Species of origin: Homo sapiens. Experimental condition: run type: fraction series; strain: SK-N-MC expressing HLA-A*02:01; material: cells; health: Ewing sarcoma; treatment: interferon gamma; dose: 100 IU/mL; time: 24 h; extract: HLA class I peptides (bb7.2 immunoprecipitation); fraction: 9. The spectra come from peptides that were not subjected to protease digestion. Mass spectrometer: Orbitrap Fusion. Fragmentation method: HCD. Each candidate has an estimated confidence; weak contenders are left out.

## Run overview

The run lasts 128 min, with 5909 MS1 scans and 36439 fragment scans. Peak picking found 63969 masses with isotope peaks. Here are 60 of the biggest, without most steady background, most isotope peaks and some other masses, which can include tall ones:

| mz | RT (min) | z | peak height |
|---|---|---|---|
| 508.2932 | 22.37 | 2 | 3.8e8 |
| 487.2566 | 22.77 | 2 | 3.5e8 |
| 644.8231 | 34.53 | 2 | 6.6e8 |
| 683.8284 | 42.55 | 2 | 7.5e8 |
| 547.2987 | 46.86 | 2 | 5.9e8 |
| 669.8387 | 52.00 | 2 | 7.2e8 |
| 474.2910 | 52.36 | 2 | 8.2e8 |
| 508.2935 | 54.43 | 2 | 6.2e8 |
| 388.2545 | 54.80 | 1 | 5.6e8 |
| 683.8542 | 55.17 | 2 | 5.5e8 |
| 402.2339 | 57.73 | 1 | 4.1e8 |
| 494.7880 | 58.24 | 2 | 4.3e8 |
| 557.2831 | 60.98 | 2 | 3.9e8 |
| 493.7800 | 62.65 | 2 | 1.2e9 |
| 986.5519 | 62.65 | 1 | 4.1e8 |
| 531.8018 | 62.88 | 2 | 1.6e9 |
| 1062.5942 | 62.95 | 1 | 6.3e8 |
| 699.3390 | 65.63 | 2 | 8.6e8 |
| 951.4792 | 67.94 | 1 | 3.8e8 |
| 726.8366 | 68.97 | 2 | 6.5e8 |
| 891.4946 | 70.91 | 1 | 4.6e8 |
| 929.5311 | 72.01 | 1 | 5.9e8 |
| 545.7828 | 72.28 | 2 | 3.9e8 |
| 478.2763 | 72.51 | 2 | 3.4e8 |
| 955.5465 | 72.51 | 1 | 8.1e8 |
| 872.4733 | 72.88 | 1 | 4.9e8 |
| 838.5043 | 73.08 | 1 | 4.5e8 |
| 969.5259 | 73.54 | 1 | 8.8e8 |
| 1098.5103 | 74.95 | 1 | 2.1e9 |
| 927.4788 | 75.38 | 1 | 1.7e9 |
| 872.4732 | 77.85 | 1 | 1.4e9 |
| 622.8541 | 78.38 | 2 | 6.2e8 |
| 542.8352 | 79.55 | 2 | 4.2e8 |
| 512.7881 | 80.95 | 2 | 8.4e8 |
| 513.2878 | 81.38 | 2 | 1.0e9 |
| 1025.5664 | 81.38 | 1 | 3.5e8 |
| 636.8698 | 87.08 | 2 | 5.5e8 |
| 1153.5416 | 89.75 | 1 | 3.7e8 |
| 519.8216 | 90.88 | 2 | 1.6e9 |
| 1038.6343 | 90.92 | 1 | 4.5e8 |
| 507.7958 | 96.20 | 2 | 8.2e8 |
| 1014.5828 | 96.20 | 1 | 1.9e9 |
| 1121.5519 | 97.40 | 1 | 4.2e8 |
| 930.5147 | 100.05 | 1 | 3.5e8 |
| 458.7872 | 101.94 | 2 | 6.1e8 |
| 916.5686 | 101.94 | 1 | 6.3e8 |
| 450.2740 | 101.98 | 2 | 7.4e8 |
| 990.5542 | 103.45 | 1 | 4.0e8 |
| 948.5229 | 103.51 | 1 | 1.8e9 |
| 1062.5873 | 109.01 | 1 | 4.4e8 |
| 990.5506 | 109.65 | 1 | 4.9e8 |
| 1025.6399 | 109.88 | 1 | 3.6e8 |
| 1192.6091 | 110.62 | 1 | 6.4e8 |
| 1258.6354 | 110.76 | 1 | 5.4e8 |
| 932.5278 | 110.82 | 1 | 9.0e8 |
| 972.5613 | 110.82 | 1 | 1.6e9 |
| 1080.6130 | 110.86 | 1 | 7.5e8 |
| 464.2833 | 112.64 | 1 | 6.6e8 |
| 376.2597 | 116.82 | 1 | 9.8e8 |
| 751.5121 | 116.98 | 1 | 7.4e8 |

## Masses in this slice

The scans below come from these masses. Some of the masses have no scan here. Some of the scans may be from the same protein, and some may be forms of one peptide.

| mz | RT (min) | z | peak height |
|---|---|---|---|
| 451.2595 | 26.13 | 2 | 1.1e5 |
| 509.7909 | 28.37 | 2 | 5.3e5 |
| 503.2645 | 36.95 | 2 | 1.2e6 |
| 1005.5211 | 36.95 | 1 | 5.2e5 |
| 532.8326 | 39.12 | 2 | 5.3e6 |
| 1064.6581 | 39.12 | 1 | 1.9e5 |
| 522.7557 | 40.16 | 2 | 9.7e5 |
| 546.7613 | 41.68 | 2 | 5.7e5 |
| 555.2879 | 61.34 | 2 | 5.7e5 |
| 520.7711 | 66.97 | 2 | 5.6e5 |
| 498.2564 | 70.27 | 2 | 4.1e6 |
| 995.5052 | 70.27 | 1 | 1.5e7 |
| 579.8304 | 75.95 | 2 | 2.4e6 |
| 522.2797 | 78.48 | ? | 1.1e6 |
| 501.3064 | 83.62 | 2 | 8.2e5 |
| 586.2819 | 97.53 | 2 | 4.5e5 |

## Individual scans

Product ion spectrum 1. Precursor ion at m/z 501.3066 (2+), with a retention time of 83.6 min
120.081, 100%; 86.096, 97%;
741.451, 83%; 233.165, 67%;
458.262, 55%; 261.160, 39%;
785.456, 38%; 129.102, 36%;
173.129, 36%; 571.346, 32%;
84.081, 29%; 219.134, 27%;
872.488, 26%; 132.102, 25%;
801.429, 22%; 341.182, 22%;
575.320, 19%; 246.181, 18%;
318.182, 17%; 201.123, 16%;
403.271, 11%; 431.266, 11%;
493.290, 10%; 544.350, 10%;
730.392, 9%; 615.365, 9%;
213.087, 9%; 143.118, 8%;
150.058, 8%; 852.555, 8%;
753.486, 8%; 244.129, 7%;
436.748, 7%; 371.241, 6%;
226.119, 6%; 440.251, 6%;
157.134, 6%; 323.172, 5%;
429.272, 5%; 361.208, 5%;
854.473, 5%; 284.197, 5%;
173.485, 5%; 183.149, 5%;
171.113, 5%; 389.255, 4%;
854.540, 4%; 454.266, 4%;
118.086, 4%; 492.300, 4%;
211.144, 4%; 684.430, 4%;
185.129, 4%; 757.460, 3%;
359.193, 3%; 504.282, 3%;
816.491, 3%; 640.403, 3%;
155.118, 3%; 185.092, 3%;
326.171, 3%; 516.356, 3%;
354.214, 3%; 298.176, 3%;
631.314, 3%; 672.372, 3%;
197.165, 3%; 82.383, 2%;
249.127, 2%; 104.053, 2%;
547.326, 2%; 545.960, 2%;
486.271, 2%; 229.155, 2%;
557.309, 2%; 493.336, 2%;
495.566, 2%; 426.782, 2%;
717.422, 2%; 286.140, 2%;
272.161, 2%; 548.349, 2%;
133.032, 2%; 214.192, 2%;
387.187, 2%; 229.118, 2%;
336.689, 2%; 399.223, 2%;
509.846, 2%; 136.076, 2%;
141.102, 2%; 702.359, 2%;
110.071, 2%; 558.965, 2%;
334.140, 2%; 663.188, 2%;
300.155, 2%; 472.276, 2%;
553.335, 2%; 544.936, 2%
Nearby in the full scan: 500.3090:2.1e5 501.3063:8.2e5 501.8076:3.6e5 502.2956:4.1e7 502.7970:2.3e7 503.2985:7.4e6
Assigned peaks: imm. K-NH3 = 84.08 | imm. L/I = 86.10 | y1 = 118.09 | imm. F = 120.08 | int LG-CO = 143.12 | int LG = 171.11 | int LP-CO = 183.15 | int PD-CO = 185.09 | int LP = 211.14 | int PD = 213.09 | y2-NH3 = 229.16 | a2 = 233.17 | int DK = 244.13 | y2 = 246.18 | b2 = 261.16 | int LGI = 284.20 | b3 = 318.18 | int LPD = 326.17 | int PDK = 341.18 | y3 = 361.21 | a4 = 403.27 | b4 = 431.27 | y4-H2O = 440.25 | int LPDK = 454.27 | y4 = 458.26 | prec-H2O^2+ = 492.30 | a5 = 516.36 | b5 = 544.35 | y5-H2O = 553.34 | y5 = 571.35 | y6 = 684.43 | y7 = 741.45 | y8 = 854.54
Likeliest peptide: FLGILPDKV
Certainty: almost certain
Likely interfering peptide: KLFDAPLSI [z=2] - y1 = 132.10 | y2 = 219.13 | b3 = 389.26 | y4 = 429.27 | b4 = 504.28 | b5 = 575.32 | b6 = 672.37 | b7 = 785.46 | b8 = 872.49

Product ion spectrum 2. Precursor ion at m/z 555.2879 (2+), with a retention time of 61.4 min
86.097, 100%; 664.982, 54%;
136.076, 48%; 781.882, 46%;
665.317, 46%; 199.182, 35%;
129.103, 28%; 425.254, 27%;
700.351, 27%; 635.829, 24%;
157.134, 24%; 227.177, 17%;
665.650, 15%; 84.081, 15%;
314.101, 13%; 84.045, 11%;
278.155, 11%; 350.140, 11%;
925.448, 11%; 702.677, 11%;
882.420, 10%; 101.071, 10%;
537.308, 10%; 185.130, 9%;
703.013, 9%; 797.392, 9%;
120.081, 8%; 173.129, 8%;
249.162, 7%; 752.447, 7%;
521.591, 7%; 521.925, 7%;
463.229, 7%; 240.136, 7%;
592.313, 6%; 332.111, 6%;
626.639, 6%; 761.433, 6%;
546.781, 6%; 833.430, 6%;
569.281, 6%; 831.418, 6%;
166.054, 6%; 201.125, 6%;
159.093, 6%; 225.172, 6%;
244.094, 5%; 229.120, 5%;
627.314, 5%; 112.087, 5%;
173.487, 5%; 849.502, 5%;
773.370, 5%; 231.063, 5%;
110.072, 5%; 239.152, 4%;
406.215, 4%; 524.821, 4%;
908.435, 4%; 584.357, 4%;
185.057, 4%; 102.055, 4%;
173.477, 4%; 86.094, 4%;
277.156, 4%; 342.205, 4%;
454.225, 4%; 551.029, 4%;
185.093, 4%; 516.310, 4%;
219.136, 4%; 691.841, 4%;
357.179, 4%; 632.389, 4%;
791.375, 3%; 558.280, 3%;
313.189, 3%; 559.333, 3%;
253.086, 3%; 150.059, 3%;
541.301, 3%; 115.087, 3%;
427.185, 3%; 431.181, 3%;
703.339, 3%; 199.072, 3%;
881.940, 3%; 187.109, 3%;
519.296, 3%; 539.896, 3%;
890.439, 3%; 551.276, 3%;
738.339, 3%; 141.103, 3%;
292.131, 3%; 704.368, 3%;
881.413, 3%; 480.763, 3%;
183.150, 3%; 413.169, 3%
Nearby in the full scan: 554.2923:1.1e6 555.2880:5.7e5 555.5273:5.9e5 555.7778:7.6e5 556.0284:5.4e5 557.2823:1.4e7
Assigned peaks: imm. Q-NH3 = 84.05 | imm. K-NH3 = 84.08 | imm. L/I = 86.10 | imm. Q = 101.07 | imm. Y = 136.08 | y1 = 150.06 | a2 = 157.13 | b2 = 185.13 | y2 = 278.16 | b3 = 313.19 | int LQD = 357.18 | y3 = 406.22 | y7-H2O^2+ = 454.23 | y7^2+ = 463.23 | b8^2+ = 480.76 | b5 = 541.30 | prec-NH3^2+ = 546.78 | y4 = 569.28 | b6 = 704.37 | y6 = 797.39 | y7 = 925.45
Likeliest peptide: ALQDLYQKM
Certainty: almost certain

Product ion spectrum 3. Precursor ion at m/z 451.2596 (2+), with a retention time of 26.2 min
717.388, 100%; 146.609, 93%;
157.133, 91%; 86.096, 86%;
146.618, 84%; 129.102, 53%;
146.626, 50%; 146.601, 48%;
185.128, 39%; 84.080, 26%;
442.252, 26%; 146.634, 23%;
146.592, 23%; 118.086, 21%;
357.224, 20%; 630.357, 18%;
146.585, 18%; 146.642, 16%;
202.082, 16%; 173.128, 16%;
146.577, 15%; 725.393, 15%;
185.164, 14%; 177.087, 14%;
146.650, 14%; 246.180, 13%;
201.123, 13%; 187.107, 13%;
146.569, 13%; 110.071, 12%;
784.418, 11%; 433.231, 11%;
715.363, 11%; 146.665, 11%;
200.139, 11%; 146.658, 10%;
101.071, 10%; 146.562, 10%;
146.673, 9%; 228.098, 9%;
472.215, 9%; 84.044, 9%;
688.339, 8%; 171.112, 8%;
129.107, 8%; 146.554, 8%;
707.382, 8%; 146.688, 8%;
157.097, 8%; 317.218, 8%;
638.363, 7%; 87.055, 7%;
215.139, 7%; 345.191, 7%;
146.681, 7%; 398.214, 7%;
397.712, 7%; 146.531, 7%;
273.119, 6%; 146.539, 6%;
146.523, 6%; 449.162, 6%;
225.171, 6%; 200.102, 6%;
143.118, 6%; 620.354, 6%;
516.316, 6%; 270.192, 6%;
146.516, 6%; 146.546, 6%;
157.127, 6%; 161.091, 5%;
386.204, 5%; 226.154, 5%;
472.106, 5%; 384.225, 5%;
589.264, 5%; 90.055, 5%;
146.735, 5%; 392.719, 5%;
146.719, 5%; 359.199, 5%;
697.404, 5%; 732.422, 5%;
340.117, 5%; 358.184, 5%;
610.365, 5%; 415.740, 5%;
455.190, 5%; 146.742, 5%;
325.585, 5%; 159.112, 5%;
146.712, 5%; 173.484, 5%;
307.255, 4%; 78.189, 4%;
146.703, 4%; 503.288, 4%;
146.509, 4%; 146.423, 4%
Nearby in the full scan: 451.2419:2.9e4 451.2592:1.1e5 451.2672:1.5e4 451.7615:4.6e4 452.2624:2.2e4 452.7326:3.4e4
Assigned peaks: imm. Q-NH3 = 84.04 | imm. K-NH3 = 84.08 | imm. L/I = 86.10 | imm. N = 87.06 | imm. Q = 101.07 | y1 = 118.09 | a2 = 157.13 | b2 = 185.13 | y2 = 246.18 | int SNA = 273.12 | y3 = 317.22 | y7^2+ = 359.20 | b4 = 386.20 | b8^2+ = 392.72 | y8^2+ = 415.74 | prec-H2O^2+ = 442.25 | y5 = 516.32 | y6 = 630.36 | y7 = 717.39
Likeliest peptide: ALSNAQAKV
Certainty: almost certain

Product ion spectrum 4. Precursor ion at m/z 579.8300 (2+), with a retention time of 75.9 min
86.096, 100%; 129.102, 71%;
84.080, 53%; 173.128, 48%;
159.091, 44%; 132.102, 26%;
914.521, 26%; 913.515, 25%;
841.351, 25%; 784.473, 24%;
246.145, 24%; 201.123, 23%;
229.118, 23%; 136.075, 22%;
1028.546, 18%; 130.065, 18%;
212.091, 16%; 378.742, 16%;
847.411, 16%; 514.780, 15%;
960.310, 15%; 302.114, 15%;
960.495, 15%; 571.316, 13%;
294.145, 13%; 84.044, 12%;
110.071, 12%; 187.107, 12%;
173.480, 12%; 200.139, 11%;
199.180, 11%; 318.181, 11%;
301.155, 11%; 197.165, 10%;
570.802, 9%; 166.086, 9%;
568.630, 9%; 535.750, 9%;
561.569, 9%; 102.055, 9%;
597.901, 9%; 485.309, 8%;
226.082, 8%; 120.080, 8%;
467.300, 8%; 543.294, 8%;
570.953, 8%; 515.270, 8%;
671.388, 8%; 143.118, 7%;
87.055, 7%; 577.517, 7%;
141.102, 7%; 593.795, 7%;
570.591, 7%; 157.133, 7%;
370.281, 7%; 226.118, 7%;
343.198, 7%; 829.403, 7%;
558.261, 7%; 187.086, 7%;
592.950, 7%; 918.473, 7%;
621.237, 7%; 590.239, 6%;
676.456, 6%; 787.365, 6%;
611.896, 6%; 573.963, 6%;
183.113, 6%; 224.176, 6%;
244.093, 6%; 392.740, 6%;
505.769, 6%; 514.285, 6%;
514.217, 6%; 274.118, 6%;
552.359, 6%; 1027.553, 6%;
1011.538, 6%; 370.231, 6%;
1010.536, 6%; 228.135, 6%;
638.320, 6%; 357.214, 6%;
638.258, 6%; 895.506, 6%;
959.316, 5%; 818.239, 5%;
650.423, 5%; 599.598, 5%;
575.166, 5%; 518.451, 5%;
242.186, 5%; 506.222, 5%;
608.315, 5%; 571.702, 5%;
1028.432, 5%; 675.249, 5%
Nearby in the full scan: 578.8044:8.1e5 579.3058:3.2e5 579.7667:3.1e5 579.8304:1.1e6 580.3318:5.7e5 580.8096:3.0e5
Assigned peaks: imm. E-H2O = 84.04 | imm. K-NH3 = 84.08 | imm. L/I = 86.10 | imm. N = 87.06 | imm. E = 102.06 | y1 = 132.10 | imm. W = 159.09 | b2-H2O = 224.18 | y2-H2O = 228.14 | y2-NH3 = 229.12 | b2 = 242.19 | y2 = 246.15 | int LKD = 357.21 | b3 = 370.28 | b6^2+ = 392.74 | b4-H2O = 467.30 | b4 = 485.31 | b8-NH3^2+ = 505.77 | b8^2+ = 514.29 | int LKDW = 543.29 | prec-NH3^2+ = 571.32 | b5 = 671.39 | b6 = 784.47 | b7-H2O = 895.51 | b7 = 913.52 | b7 isotope = 914.52 | b8-NH3 = 1010.54 | b8-NH3 isotope = 1011.54 | b8 = 1027.55
Likeliest peptide: KLKDWIENL
Certainty: almost certain

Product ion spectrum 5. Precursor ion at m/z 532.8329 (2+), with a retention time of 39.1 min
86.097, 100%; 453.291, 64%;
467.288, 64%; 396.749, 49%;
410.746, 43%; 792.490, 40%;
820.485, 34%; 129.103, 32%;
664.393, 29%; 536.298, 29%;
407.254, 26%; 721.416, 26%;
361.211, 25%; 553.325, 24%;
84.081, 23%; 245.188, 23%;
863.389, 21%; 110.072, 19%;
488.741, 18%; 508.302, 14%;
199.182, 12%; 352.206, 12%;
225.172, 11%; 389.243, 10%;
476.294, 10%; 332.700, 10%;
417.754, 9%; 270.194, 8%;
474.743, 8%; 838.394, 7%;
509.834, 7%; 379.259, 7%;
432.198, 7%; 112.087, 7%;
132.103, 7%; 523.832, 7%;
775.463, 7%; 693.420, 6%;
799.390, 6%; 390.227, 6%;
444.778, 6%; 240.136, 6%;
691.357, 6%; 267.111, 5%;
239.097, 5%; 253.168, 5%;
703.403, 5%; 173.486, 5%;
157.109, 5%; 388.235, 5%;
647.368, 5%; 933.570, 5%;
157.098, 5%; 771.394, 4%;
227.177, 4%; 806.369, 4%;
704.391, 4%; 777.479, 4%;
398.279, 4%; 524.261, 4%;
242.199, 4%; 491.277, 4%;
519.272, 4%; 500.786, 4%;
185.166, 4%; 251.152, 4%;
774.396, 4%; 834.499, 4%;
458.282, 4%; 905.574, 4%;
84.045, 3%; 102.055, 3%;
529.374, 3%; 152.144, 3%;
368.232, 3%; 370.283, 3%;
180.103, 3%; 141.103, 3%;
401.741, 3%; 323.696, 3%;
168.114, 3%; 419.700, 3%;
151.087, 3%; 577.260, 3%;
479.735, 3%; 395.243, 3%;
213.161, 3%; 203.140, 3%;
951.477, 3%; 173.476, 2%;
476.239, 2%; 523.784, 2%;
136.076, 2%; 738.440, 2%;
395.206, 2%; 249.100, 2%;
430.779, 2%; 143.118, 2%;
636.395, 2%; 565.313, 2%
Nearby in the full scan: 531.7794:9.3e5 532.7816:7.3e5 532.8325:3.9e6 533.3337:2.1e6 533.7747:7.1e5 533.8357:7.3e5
Assigned peaks: imm. E-H2O = 84.05 | imm. K-NH3 = 84.08 | imm. L/I = 86.10 | imm. E = 102.06 | imm. H = 110.07 | imm. R-NH3 = 112.09 | int GV-CO = 129.10 | y1 = 132.10 | int GV = 157.10 | int VL-CO = 185.17 | int VL = 213.16 | y2-H2O = 227.18 | a2 = 242.20 | y2 = 245.19 | int HE-H2O = 249.10 | int LH = 251.15 | b2-NH3 = 253.17 | int HE = 267.11 | b2 = 270.19 | b5-H2O^2+ = 323.70 | b5^2+ = 332.70 | b6-H2O^2+ = 352.21 | b6^2+ = 361.21 | a3 = 379.26 | b3-H2O = 389.24 | b3-NH3 = 390.23 | int HEK = 395.21 | int KGVL = 398.28 | b7-H2O^2+ = 401.74 | b3 = 407.25 | b7^2+ = 410.75 | b8-H2O^2+ = 458.28 | b8^2+ = 467.29 | a4 = 508.30 | b4-NH3 = 519.27 | prec-H2O^2+ = 523.83 | y5 = 529.37 | b4 = 536.30 | a5 = 636.40 | b5-NH3 = 647.37 | b5 = 664.39 | a6 = 693.42 | b6-H2O = 703.40 | b6-NH3 = 704.39 | b6 = 721.42 | a7 = 792.49 | b7 = 820.49 | a8 = 905.57 | b8 = 933.57
Likeliest peptide: RLHEKGVLL
Certainty: almost certain

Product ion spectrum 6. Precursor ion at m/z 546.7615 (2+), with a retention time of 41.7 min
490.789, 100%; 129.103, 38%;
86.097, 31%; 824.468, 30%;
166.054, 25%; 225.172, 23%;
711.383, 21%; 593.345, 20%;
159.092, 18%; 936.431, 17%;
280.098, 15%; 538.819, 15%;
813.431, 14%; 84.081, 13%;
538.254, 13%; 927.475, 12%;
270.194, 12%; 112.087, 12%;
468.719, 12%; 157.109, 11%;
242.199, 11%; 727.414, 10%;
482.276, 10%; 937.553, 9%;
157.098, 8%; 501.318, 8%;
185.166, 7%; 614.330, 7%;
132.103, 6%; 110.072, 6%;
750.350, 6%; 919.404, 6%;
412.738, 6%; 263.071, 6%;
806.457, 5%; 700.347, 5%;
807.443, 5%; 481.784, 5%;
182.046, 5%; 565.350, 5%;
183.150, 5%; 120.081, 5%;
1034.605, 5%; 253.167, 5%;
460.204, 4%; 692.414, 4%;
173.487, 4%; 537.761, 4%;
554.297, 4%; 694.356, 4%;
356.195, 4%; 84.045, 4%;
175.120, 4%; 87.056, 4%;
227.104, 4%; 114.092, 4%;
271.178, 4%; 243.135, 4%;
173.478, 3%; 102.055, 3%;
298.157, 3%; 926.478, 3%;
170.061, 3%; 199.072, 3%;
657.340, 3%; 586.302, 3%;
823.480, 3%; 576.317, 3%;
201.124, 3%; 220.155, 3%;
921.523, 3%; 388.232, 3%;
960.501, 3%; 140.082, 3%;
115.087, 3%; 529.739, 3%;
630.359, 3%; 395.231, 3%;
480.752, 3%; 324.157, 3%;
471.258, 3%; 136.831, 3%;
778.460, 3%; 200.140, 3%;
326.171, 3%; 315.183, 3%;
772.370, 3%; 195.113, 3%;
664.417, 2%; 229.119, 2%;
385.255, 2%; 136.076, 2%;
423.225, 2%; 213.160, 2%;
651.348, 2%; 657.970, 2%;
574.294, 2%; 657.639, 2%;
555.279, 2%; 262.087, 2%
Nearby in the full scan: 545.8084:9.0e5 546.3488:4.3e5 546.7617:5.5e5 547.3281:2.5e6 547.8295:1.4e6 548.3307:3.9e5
Assigned peaks: imm. K-NH3 = 84.08 | imm. L/I = 86.10 | imm. N = 87.06 | y1-CH4SO = 102.06 | a2 = 129.10 | b2 = 157.10 | imm. W = 159.09 | y1 = 166.05 | y2-H2O = 262.09 | y2-NH3 = 263.07 | y2 = 280.10 | a3 = 315.18 | y7-NH3^2+ = 460.20 | y7^2+ = 468.72 | int KDNI = 471.26 | prec-H2O^2+ = 537.76 | prec-NH3^2+ = 538.25 | b5 = 586.30 | b6 = 700.35 | y6 = 750.35 | b7 = 813.43 | y7-NH3 = 919.40 | b8 = 927.48 | y7 = 936.43
Likeliest peptide: GVWKDNINM[Oxidation]
Certainty: almost certain
Likely interfering peptide: RLPPEVNRI [z=2] - y1 = 132.10 | b2 = 270.19 | y4 = 501.32 | b5 = 593.35 | y5 = 630.36 | b6 = 692.41 | y6 = 727.41 | b7 = 806.46 | y7 = 824.47 | y8 = 937.55

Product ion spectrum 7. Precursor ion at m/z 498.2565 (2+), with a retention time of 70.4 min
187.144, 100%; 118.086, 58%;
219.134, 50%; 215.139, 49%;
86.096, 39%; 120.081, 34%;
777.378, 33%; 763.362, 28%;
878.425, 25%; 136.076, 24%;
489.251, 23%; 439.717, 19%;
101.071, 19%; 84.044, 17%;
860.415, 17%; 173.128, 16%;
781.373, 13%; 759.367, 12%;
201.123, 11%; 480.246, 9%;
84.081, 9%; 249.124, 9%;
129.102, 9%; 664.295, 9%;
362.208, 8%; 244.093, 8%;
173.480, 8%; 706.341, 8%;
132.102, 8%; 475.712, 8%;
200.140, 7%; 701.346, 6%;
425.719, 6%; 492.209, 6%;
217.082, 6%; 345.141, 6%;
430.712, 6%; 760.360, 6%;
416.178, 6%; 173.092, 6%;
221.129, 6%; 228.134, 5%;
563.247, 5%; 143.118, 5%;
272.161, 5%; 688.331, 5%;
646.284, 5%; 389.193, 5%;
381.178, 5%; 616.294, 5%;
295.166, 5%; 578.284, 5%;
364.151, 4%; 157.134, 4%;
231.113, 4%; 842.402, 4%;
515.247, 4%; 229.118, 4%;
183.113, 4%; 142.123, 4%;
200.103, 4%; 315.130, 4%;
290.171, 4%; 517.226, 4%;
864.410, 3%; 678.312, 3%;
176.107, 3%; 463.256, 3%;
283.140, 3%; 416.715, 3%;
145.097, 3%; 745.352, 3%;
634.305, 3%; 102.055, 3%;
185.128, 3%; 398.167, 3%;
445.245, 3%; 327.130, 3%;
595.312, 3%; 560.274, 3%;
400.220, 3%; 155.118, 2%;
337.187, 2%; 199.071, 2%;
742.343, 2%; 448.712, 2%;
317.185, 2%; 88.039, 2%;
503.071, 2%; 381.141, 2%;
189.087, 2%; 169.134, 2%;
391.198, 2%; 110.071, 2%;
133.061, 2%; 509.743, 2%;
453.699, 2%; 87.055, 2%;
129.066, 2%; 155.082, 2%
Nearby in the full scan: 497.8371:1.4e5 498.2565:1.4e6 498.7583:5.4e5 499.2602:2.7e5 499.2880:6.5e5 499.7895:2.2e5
Assigned peaks: imm. Q-NH3 = 84.04 | imm. L/I = 86.10 | imm. D = 88.04 | imm. Q = 101.07 | y1 = 118.09 | imm. F = 120.08 | int AT-CO = 145.10 | int AT-H2O = 155.08 | int AT = 173.09 | a2 = 187.14 | int TD-CO = 189.09 | int TD-H2O = 199.07 | int QA = 200.10 | y2-H2O = 201.12 | b2 = 215.14 | int TD = 217.08 | y2 = 219.13 | int FT-CO = 221.13 | int FT-H2O = 231.11 | int DQ = 244.09 | int FT = 249.12 | y3-H2O = 272.16 | y3 = 290.17 | int DQA = 315.13 | int TDQ-H2O = 327.13 | int TDQ = 345.14 | b3 = 362.21 | int FTD = 364.15 | y4-H2O = 400.22 | int TDQA = 416.18 | b4-H2O = 445.25 | b4 = 463.26 | prec-H2O^2+ = 489.25 | int FTDQ = 492.21 | y5-H2O = 515.25 | b5-H2O = 560.27 | b5 = 578.28 | y6-H2O = 616.29 | y6 = 634.31 | b6-H2O = 688.33 | b6 = 706.34 | b7-H2O = 759.37 | y7-H2O = 763.36 | b7 = 777.38 | y7 = 781.37 | b8-H2O = 860.42 | b8 = 878.43
Likeliest peptide: TLFTDQATV
Certainty: almost certain

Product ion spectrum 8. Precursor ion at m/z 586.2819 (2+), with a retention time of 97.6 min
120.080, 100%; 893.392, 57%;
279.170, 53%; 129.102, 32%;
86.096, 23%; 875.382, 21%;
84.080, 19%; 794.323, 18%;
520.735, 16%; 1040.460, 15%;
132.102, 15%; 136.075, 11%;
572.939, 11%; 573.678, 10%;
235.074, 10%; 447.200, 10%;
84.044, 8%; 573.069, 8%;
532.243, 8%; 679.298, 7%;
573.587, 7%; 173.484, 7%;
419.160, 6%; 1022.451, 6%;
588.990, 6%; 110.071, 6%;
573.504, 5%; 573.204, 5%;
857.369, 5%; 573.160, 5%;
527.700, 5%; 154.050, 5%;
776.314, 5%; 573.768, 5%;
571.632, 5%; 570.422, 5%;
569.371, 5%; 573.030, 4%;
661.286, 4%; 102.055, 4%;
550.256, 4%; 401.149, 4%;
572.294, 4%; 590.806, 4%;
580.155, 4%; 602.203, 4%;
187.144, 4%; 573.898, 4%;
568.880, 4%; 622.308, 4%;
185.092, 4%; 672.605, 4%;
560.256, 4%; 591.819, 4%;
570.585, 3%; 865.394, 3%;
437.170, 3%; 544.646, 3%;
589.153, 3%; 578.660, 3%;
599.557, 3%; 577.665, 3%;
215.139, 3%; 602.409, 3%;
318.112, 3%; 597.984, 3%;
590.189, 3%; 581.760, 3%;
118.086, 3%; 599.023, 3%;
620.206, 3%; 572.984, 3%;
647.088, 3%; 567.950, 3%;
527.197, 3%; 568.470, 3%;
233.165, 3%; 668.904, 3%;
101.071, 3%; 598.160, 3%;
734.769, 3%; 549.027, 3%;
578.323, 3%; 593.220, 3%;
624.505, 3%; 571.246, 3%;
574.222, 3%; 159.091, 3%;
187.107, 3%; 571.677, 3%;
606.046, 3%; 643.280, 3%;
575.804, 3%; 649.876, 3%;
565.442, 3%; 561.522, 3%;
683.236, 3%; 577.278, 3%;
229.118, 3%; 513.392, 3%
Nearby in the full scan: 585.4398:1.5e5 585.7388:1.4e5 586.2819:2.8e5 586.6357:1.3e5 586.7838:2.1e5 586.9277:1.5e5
Assigned peaks: imm. E-H2O = 84.04 | imm. L/I = 86.10 | imm. E = 102.06 | imm. F = 120.08 | y1 = 132.10 | int TL-CO = 187.14 | int TL = 215.14 | b2 = 235.07 | y2 = 279.17 | b3-H2O = 318.11 | b4-H2O = 419.16 | b4 = 437.17 | b5-H2O = 532.24 | b5 = 550.26 | prec-H2O^2+ = 577.28 | y5 = 622.31 | b6-H2O = 661.29 | b6 = 679.30 | b7-H2O = 776.31 | b7 = 794.32 | a8 = 865.39 | b8-H2O = 875.38 | b8 = 893.39 | b9-H2O = 1022.45 | b9 = 1040.46
Likeliest peptide: SM[Oxidation]TTLEDVFL
Certainty: almost certain

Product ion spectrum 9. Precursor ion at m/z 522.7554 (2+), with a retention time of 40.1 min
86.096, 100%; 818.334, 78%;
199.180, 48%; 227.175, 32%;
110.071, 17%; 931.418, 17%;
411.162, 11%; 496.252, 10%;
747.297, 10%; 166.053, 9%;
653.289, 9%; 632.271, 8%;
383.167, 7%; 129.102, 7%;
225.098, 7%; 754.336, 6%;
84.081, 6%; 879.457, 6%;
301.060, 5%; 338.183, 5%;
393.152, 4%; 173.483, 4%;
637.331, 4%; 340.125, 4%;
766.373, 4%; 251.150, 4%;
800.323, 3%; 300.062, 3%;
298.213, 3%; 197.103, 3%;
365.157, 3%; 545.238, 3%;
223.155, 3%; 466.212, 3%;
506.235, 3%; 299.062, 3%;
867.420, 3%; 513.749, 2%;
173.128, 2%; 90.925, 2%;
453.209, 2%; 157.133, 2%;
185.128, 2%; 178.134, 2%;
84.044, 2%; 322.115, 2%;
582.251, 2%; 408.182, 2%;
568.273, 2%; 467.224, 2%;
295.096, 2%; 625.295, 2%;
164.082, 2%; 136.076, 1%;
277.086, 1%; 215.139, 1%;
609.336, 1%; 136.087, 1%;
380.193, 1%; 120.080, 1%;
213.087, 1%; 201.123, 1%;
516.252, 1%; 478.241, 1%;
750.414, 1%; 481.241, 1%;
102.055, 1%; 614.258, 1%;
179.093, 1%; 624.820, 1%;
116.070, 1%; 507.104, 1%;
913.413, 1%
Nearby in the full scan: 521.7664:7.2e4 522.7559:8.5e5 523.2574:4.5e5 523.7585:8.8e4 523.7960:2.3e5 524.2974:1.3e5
Assigned peaks: imm. E-H2O = 84.04 | imm. L/I = 86.10 | imm. E = 102.06 | imm. H = 110.07 | int LA-CO = 157.13 | y1 = 166.05 | int LA = 185.13 | int SH-CO = 197.10 | a2 = 199.18 | int HL-CO = 223.16 | int SH = 225.10 | b2 = 227.18 | int HL = 251.15 | y2-H2O = 277.09 | y2 = 295.10 | b3 = 298.21 | int DSH-H2O = 322.12 | int SHL = 338.18 | int DSH = 340.13 | int HLE = 380.19 | y3 = 408.18 | int ADSH = 411.16 | int DSHL = 453.21 | y8^2+ = 466.21 | int SHLE = 467.22 | y4-CH4SO = 481.24 | prec-H2O^2+ = 513.75 | y4 = 545.24 | y5-CH4SO = 568.27 | a6 = 609.34 | y5-H2O = 614.26 | y5 = 632.27 | b6 = 637.33 | y6 = 747.30 | b7 = 750.41 | y7-CH4SO = 754.34 | y7-H2O = 800.32 | y7 = 818.33 | y8-CH4SO = 867.42 | b8 = 879.46 | y8-H2O = 913.41 | y8 = 931.42
Likeliest peptide: ILADSHLEM[Oxidation]
Certainty: almost certain

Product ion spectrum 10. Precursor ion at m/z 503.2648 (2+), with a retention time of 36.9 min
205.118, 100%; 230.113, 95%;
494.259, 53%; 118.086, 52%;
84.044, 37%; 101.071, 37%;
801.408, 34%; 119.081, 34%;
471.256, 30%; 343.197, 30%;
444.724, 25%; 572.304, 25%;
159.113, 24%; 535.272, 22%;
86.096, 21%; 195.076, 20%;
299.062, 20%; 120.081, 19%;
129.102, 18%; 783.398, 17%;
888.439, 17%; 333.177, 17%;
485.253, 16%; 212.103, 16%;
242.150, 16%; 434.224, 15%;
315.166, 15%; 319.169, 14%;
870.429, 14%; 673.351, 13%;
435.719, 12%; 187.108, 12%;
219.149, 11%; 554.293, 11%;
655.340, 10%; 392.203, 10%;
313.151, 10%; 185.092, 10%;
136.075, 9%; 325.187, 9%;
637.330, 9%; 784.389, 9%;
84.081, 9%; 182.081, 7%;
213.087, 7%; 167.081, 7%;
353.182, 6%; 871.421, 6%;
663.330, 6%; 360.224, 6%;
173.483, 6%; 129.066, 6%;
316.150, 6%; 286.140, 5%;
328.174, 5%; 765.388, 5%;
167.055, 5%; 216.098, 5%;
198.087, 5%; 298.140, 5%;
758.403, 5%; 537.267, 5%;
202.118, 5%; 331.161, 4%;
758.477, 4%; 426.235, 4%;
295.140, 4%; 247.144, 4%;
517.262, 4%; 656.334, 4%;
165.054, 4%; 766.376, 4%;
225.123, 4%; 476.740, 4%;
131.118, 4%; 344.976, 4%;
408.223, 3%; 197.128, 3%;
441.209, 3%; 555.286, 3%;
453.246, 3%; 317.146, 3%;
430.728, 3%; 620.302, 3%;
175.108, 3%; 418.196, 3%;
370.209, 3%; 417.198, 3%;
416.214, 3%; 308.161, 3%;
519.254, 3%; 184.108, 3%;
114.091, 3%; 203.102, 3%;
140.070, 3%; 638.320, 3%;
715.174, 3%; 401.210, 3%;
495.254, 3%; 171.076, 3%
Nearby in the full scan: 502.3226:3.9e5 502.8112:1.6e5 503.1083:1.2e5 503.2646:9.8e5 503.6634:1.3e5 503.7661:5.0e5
Assigned peaks: imm. Q-NH3 = 84.04 | imm. L/I = 86.10 | imm. Q = 101.07 | y1 = 118.09 | int TT-CO = 175.11 | int TT-H2O = 185.09 | y2-H2O = 187.11 | int QS-H2O = 198.09 | a2 = 202.12 | int TT = 203.10 | y2 = 205.12 | b2-H2O = 212.10 | b2-NH3 = 213.09 | int QS = 216.10 | b2 = 230.11 | int QL = 242.15 | int QTT-H2O = 313.15 | y3-H2O = 315.17 | y3-NH3 = 316.15 | int TQS = 317.15 | b3-H2O = 325.19 | int QTT = 331.16 | y3 = 333.18 | b3 = 343.20 | int QLQ = 370.21 | y4-H2O = 416.21 | y4-NH3 = 417.20 | int TTQS = 418.20 | y4 = 434.22 | b4-H2O = 453.25 | b4 = 471.26 | prec-H2O^2+ = 494.26 | y5-H2O = 517.26 | y5 = 535.27 | b5-H2O = 554.29 | b5 = 572.30 | b6-H2O = 655.34 | y6 = 663.33 | b6 = 673.35 | y7-H2O = 758.40 | b7-H2O = 783.40 | b7-NH3 = 784.39 | b7 = 801.41 | b8-H2O = 870.43 | b8-NH3 = 871.42 | b8 = 888.44
Likeliest peptide: TQLQTTQSV
Certainty: almost certain

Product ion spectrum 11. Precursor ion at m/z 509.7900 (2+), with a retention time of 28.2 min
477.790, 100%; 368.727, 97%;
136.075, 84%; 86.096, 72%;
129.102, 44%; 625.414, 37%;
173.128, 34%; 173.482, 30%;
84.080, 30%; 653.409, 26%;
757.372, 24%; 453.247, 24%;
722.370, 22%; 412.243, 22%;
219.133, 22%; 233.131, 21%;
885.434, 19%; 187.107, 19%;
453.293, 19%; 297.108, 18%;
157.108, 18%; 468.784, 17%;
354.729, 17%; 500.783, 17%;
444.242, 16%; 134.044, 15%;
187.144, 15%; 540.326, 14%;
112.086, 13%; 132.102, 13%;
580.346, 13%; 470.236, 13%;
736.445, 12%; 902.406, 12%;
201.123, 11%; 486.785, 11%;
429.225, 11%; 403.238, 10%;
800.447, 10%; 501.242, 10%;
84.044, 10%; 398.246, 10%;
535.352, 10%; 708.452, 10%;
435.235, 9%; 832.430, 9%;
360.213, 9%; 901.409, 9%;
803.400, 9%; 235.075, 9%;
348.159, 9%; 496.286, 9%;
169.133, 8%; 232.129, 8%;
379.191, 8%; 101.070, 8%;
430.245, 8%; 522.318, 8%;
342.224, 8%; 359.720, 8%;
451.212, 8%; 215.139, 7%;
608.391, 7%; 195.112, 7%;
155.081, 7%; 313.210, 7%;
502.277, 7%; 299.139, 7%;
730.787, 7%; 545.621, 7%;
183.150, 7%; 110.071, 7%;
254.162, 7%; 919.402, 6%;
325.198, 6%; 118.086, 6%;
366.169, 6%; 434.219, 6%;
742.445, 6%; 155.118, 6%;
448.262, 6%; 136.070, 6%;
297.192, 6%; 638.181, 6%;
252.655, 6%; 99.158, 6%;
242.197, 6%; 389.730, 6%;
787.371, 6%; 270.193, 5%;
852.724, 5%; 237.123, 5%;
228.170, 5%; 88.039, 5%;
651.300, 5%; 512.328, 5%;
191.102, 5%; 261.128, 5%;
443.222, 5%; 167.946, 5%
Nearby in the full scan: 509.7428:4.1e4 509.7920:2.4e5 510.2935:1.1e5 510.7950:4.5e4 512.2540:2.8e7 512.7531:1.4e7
Assigned peaks: imm. K-NH3 = 84.08 | imm. L/I = 86.10 | imm. R-NH3 = 112.09 | y1 = 132.10 | y2-H2O = 201.12 | y2 = 219.13 | b2 = 254.16 | b3 = 325.20 | y3-H2O = 348.16 | y3 = 366.17 | b8-H2O^2+ = 435.24 | b8^2+ = 444.24 | b4 = 453.29 | prec-CH4SO^2+ = 477.79 | prec-H2O^2+ = 500.78 | a5 = 512.33 | b5-H2O = 522.32 | b5 = 540.33 | a6 = 625.41 | b6 = 653.41 | b7-CH4SO = 736.45 | b7 = 800.45
Likeliest peptide: RPAKSLM[Oxidation]SI
Certainty: almost certain

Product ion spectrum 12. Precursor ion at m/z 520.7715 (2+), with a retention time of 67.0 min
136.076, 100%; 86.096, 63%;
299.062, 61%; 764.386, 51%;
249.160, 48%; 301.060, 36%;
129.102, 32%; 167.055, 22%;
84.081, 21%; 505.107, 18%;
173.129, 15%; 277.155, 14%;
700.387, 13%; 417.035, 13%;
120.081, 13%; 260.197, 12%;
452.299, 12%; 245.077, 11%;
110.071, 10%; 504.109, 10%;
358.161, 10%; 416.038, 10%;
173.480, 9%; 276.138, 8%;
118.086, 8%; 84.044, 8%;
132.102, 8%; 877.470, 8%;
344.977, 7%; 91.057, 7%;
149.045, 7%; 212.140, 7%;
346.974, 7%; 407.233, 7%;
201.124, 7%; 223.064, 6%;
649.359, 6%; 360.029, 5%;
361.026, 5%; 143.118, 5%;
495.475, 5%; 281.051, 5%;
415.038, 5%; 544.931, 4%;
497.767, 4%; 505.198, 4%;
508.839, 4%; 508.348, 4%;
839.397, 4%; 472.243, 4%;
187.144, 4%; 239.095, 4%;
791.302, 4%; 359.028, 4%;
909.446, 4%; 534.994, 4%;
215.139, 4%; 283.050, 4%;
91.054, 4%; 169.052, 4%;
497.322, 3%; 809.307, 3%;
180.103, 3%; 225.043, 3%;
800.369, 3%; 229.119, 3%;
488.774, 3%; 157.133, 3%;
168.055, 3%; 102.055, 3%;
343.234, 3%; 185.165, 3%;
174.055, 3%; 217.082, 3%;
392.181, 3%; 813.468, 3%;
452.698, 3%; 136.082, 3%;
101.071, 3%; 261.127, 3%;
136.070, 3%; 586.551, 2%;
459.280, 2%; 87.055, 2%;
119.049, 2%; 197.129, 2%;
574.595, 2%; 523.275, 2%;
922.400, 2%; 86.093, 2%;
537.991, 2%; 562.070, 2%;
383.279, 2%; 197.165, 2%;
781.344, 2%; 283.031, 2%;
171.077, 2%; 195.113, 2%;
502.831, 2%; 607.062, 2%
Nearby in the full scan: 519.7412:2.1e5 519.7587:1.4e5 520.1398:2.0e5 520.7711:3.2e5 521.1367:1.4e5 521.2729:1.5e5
Assigned peaks: imm. E-H2O = 84.04 | imm. K-NH3 = 84.08 | imm. L/I = 86.10 | imm. E = 102.06 | y1 = 132.10 | imm. Y = 136.08 | a2 = 249.16 | y2 = 260.20 | b2 = 277.16 | y3-CH4SO = 343.23 | int LDE = 358.16 | b3 = 392.18 | y3 = 407.23 | prec-CH4SO^2+ = 488.77 | int DELM[Oxidation] = 505.20 | y5 = 649.36 | y6-CH4SO = 700.39 | y6 = 764.39 | b6 = 781.34 | y7-CH4SO = 813.47 | y7 = 877.47 | b7 = 909.45
Likeliest peptide: YLDELM[Oxidation]KL
Certainty: almost certain

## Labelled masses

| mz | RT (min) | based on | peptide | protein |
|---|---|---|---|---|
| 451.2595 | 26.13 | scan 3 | ALSNAQAKV | AMOT |
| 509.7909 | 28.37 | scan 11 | RPAKSLM[Oxidation]SI | AMOT |
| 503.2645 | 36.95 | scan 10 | TQLQTTQSV | UBAP2L |
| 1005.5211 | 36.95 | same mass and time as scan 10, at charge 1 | TQLQTTQSV | UBAP2L |
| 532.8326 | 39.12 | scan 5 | RLHEKGVLL | IQGAP1 |
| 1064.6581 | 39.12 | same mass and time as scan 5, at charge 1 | RLHEKGVLL | IQGAP1 |
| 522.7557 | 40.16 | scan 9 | ILADSHLEM[Oxidation] | BICRAL |
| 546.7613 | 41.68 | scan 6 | GVWKDNINM[Oxidation] | MET |
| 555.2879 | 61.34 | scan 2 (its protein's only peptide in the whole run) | ALQDLYQKM | SMG7 (rests on one peptide) |
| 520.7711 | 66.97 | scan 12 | YLDELM[Oxidation]KL | IQGAP1 |
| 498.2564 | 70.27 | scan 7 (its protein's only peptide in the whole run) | TLFTDQATV | AGPAT3 (rests on one peptide) |
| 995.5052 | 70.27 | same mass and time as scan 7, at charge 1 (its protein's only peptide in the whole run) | TLFTDQATV | AGPAT3 (rests on one peptide) |
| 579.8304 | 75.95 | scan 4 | KLKDWIENL | ABCA5 |
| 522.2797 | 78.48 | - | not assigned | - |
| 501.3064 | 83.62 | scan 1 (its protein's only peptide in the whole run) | FLGILPDKV | ZSCAN18 (rests on one peptide) |
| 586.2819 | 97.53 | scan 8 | SM[Oxidation]TTLEDVFL | ABCA5 |

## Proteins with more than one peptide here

- Scans 3 and 11: 2 peptides of Angiomotin (AMOT, Q4VCS5). These scans cover residues 578-586 and 783-791 of its 1084 residues.
- Scans 4 and 8: 2 peptides of Cholesterol transporter ABCA5 (ABCA5, Q8WWZ7). These scans cover residues 777-786 and 1533-1541 of its 1642 residues.
- Scans 5 and 12: 2 peptides of Ras GTPase-activating-like protein IQGAP1 (IQGAP1, P46940). These scans cover residues 497-504 and 1567-1575 of its 1657 residues.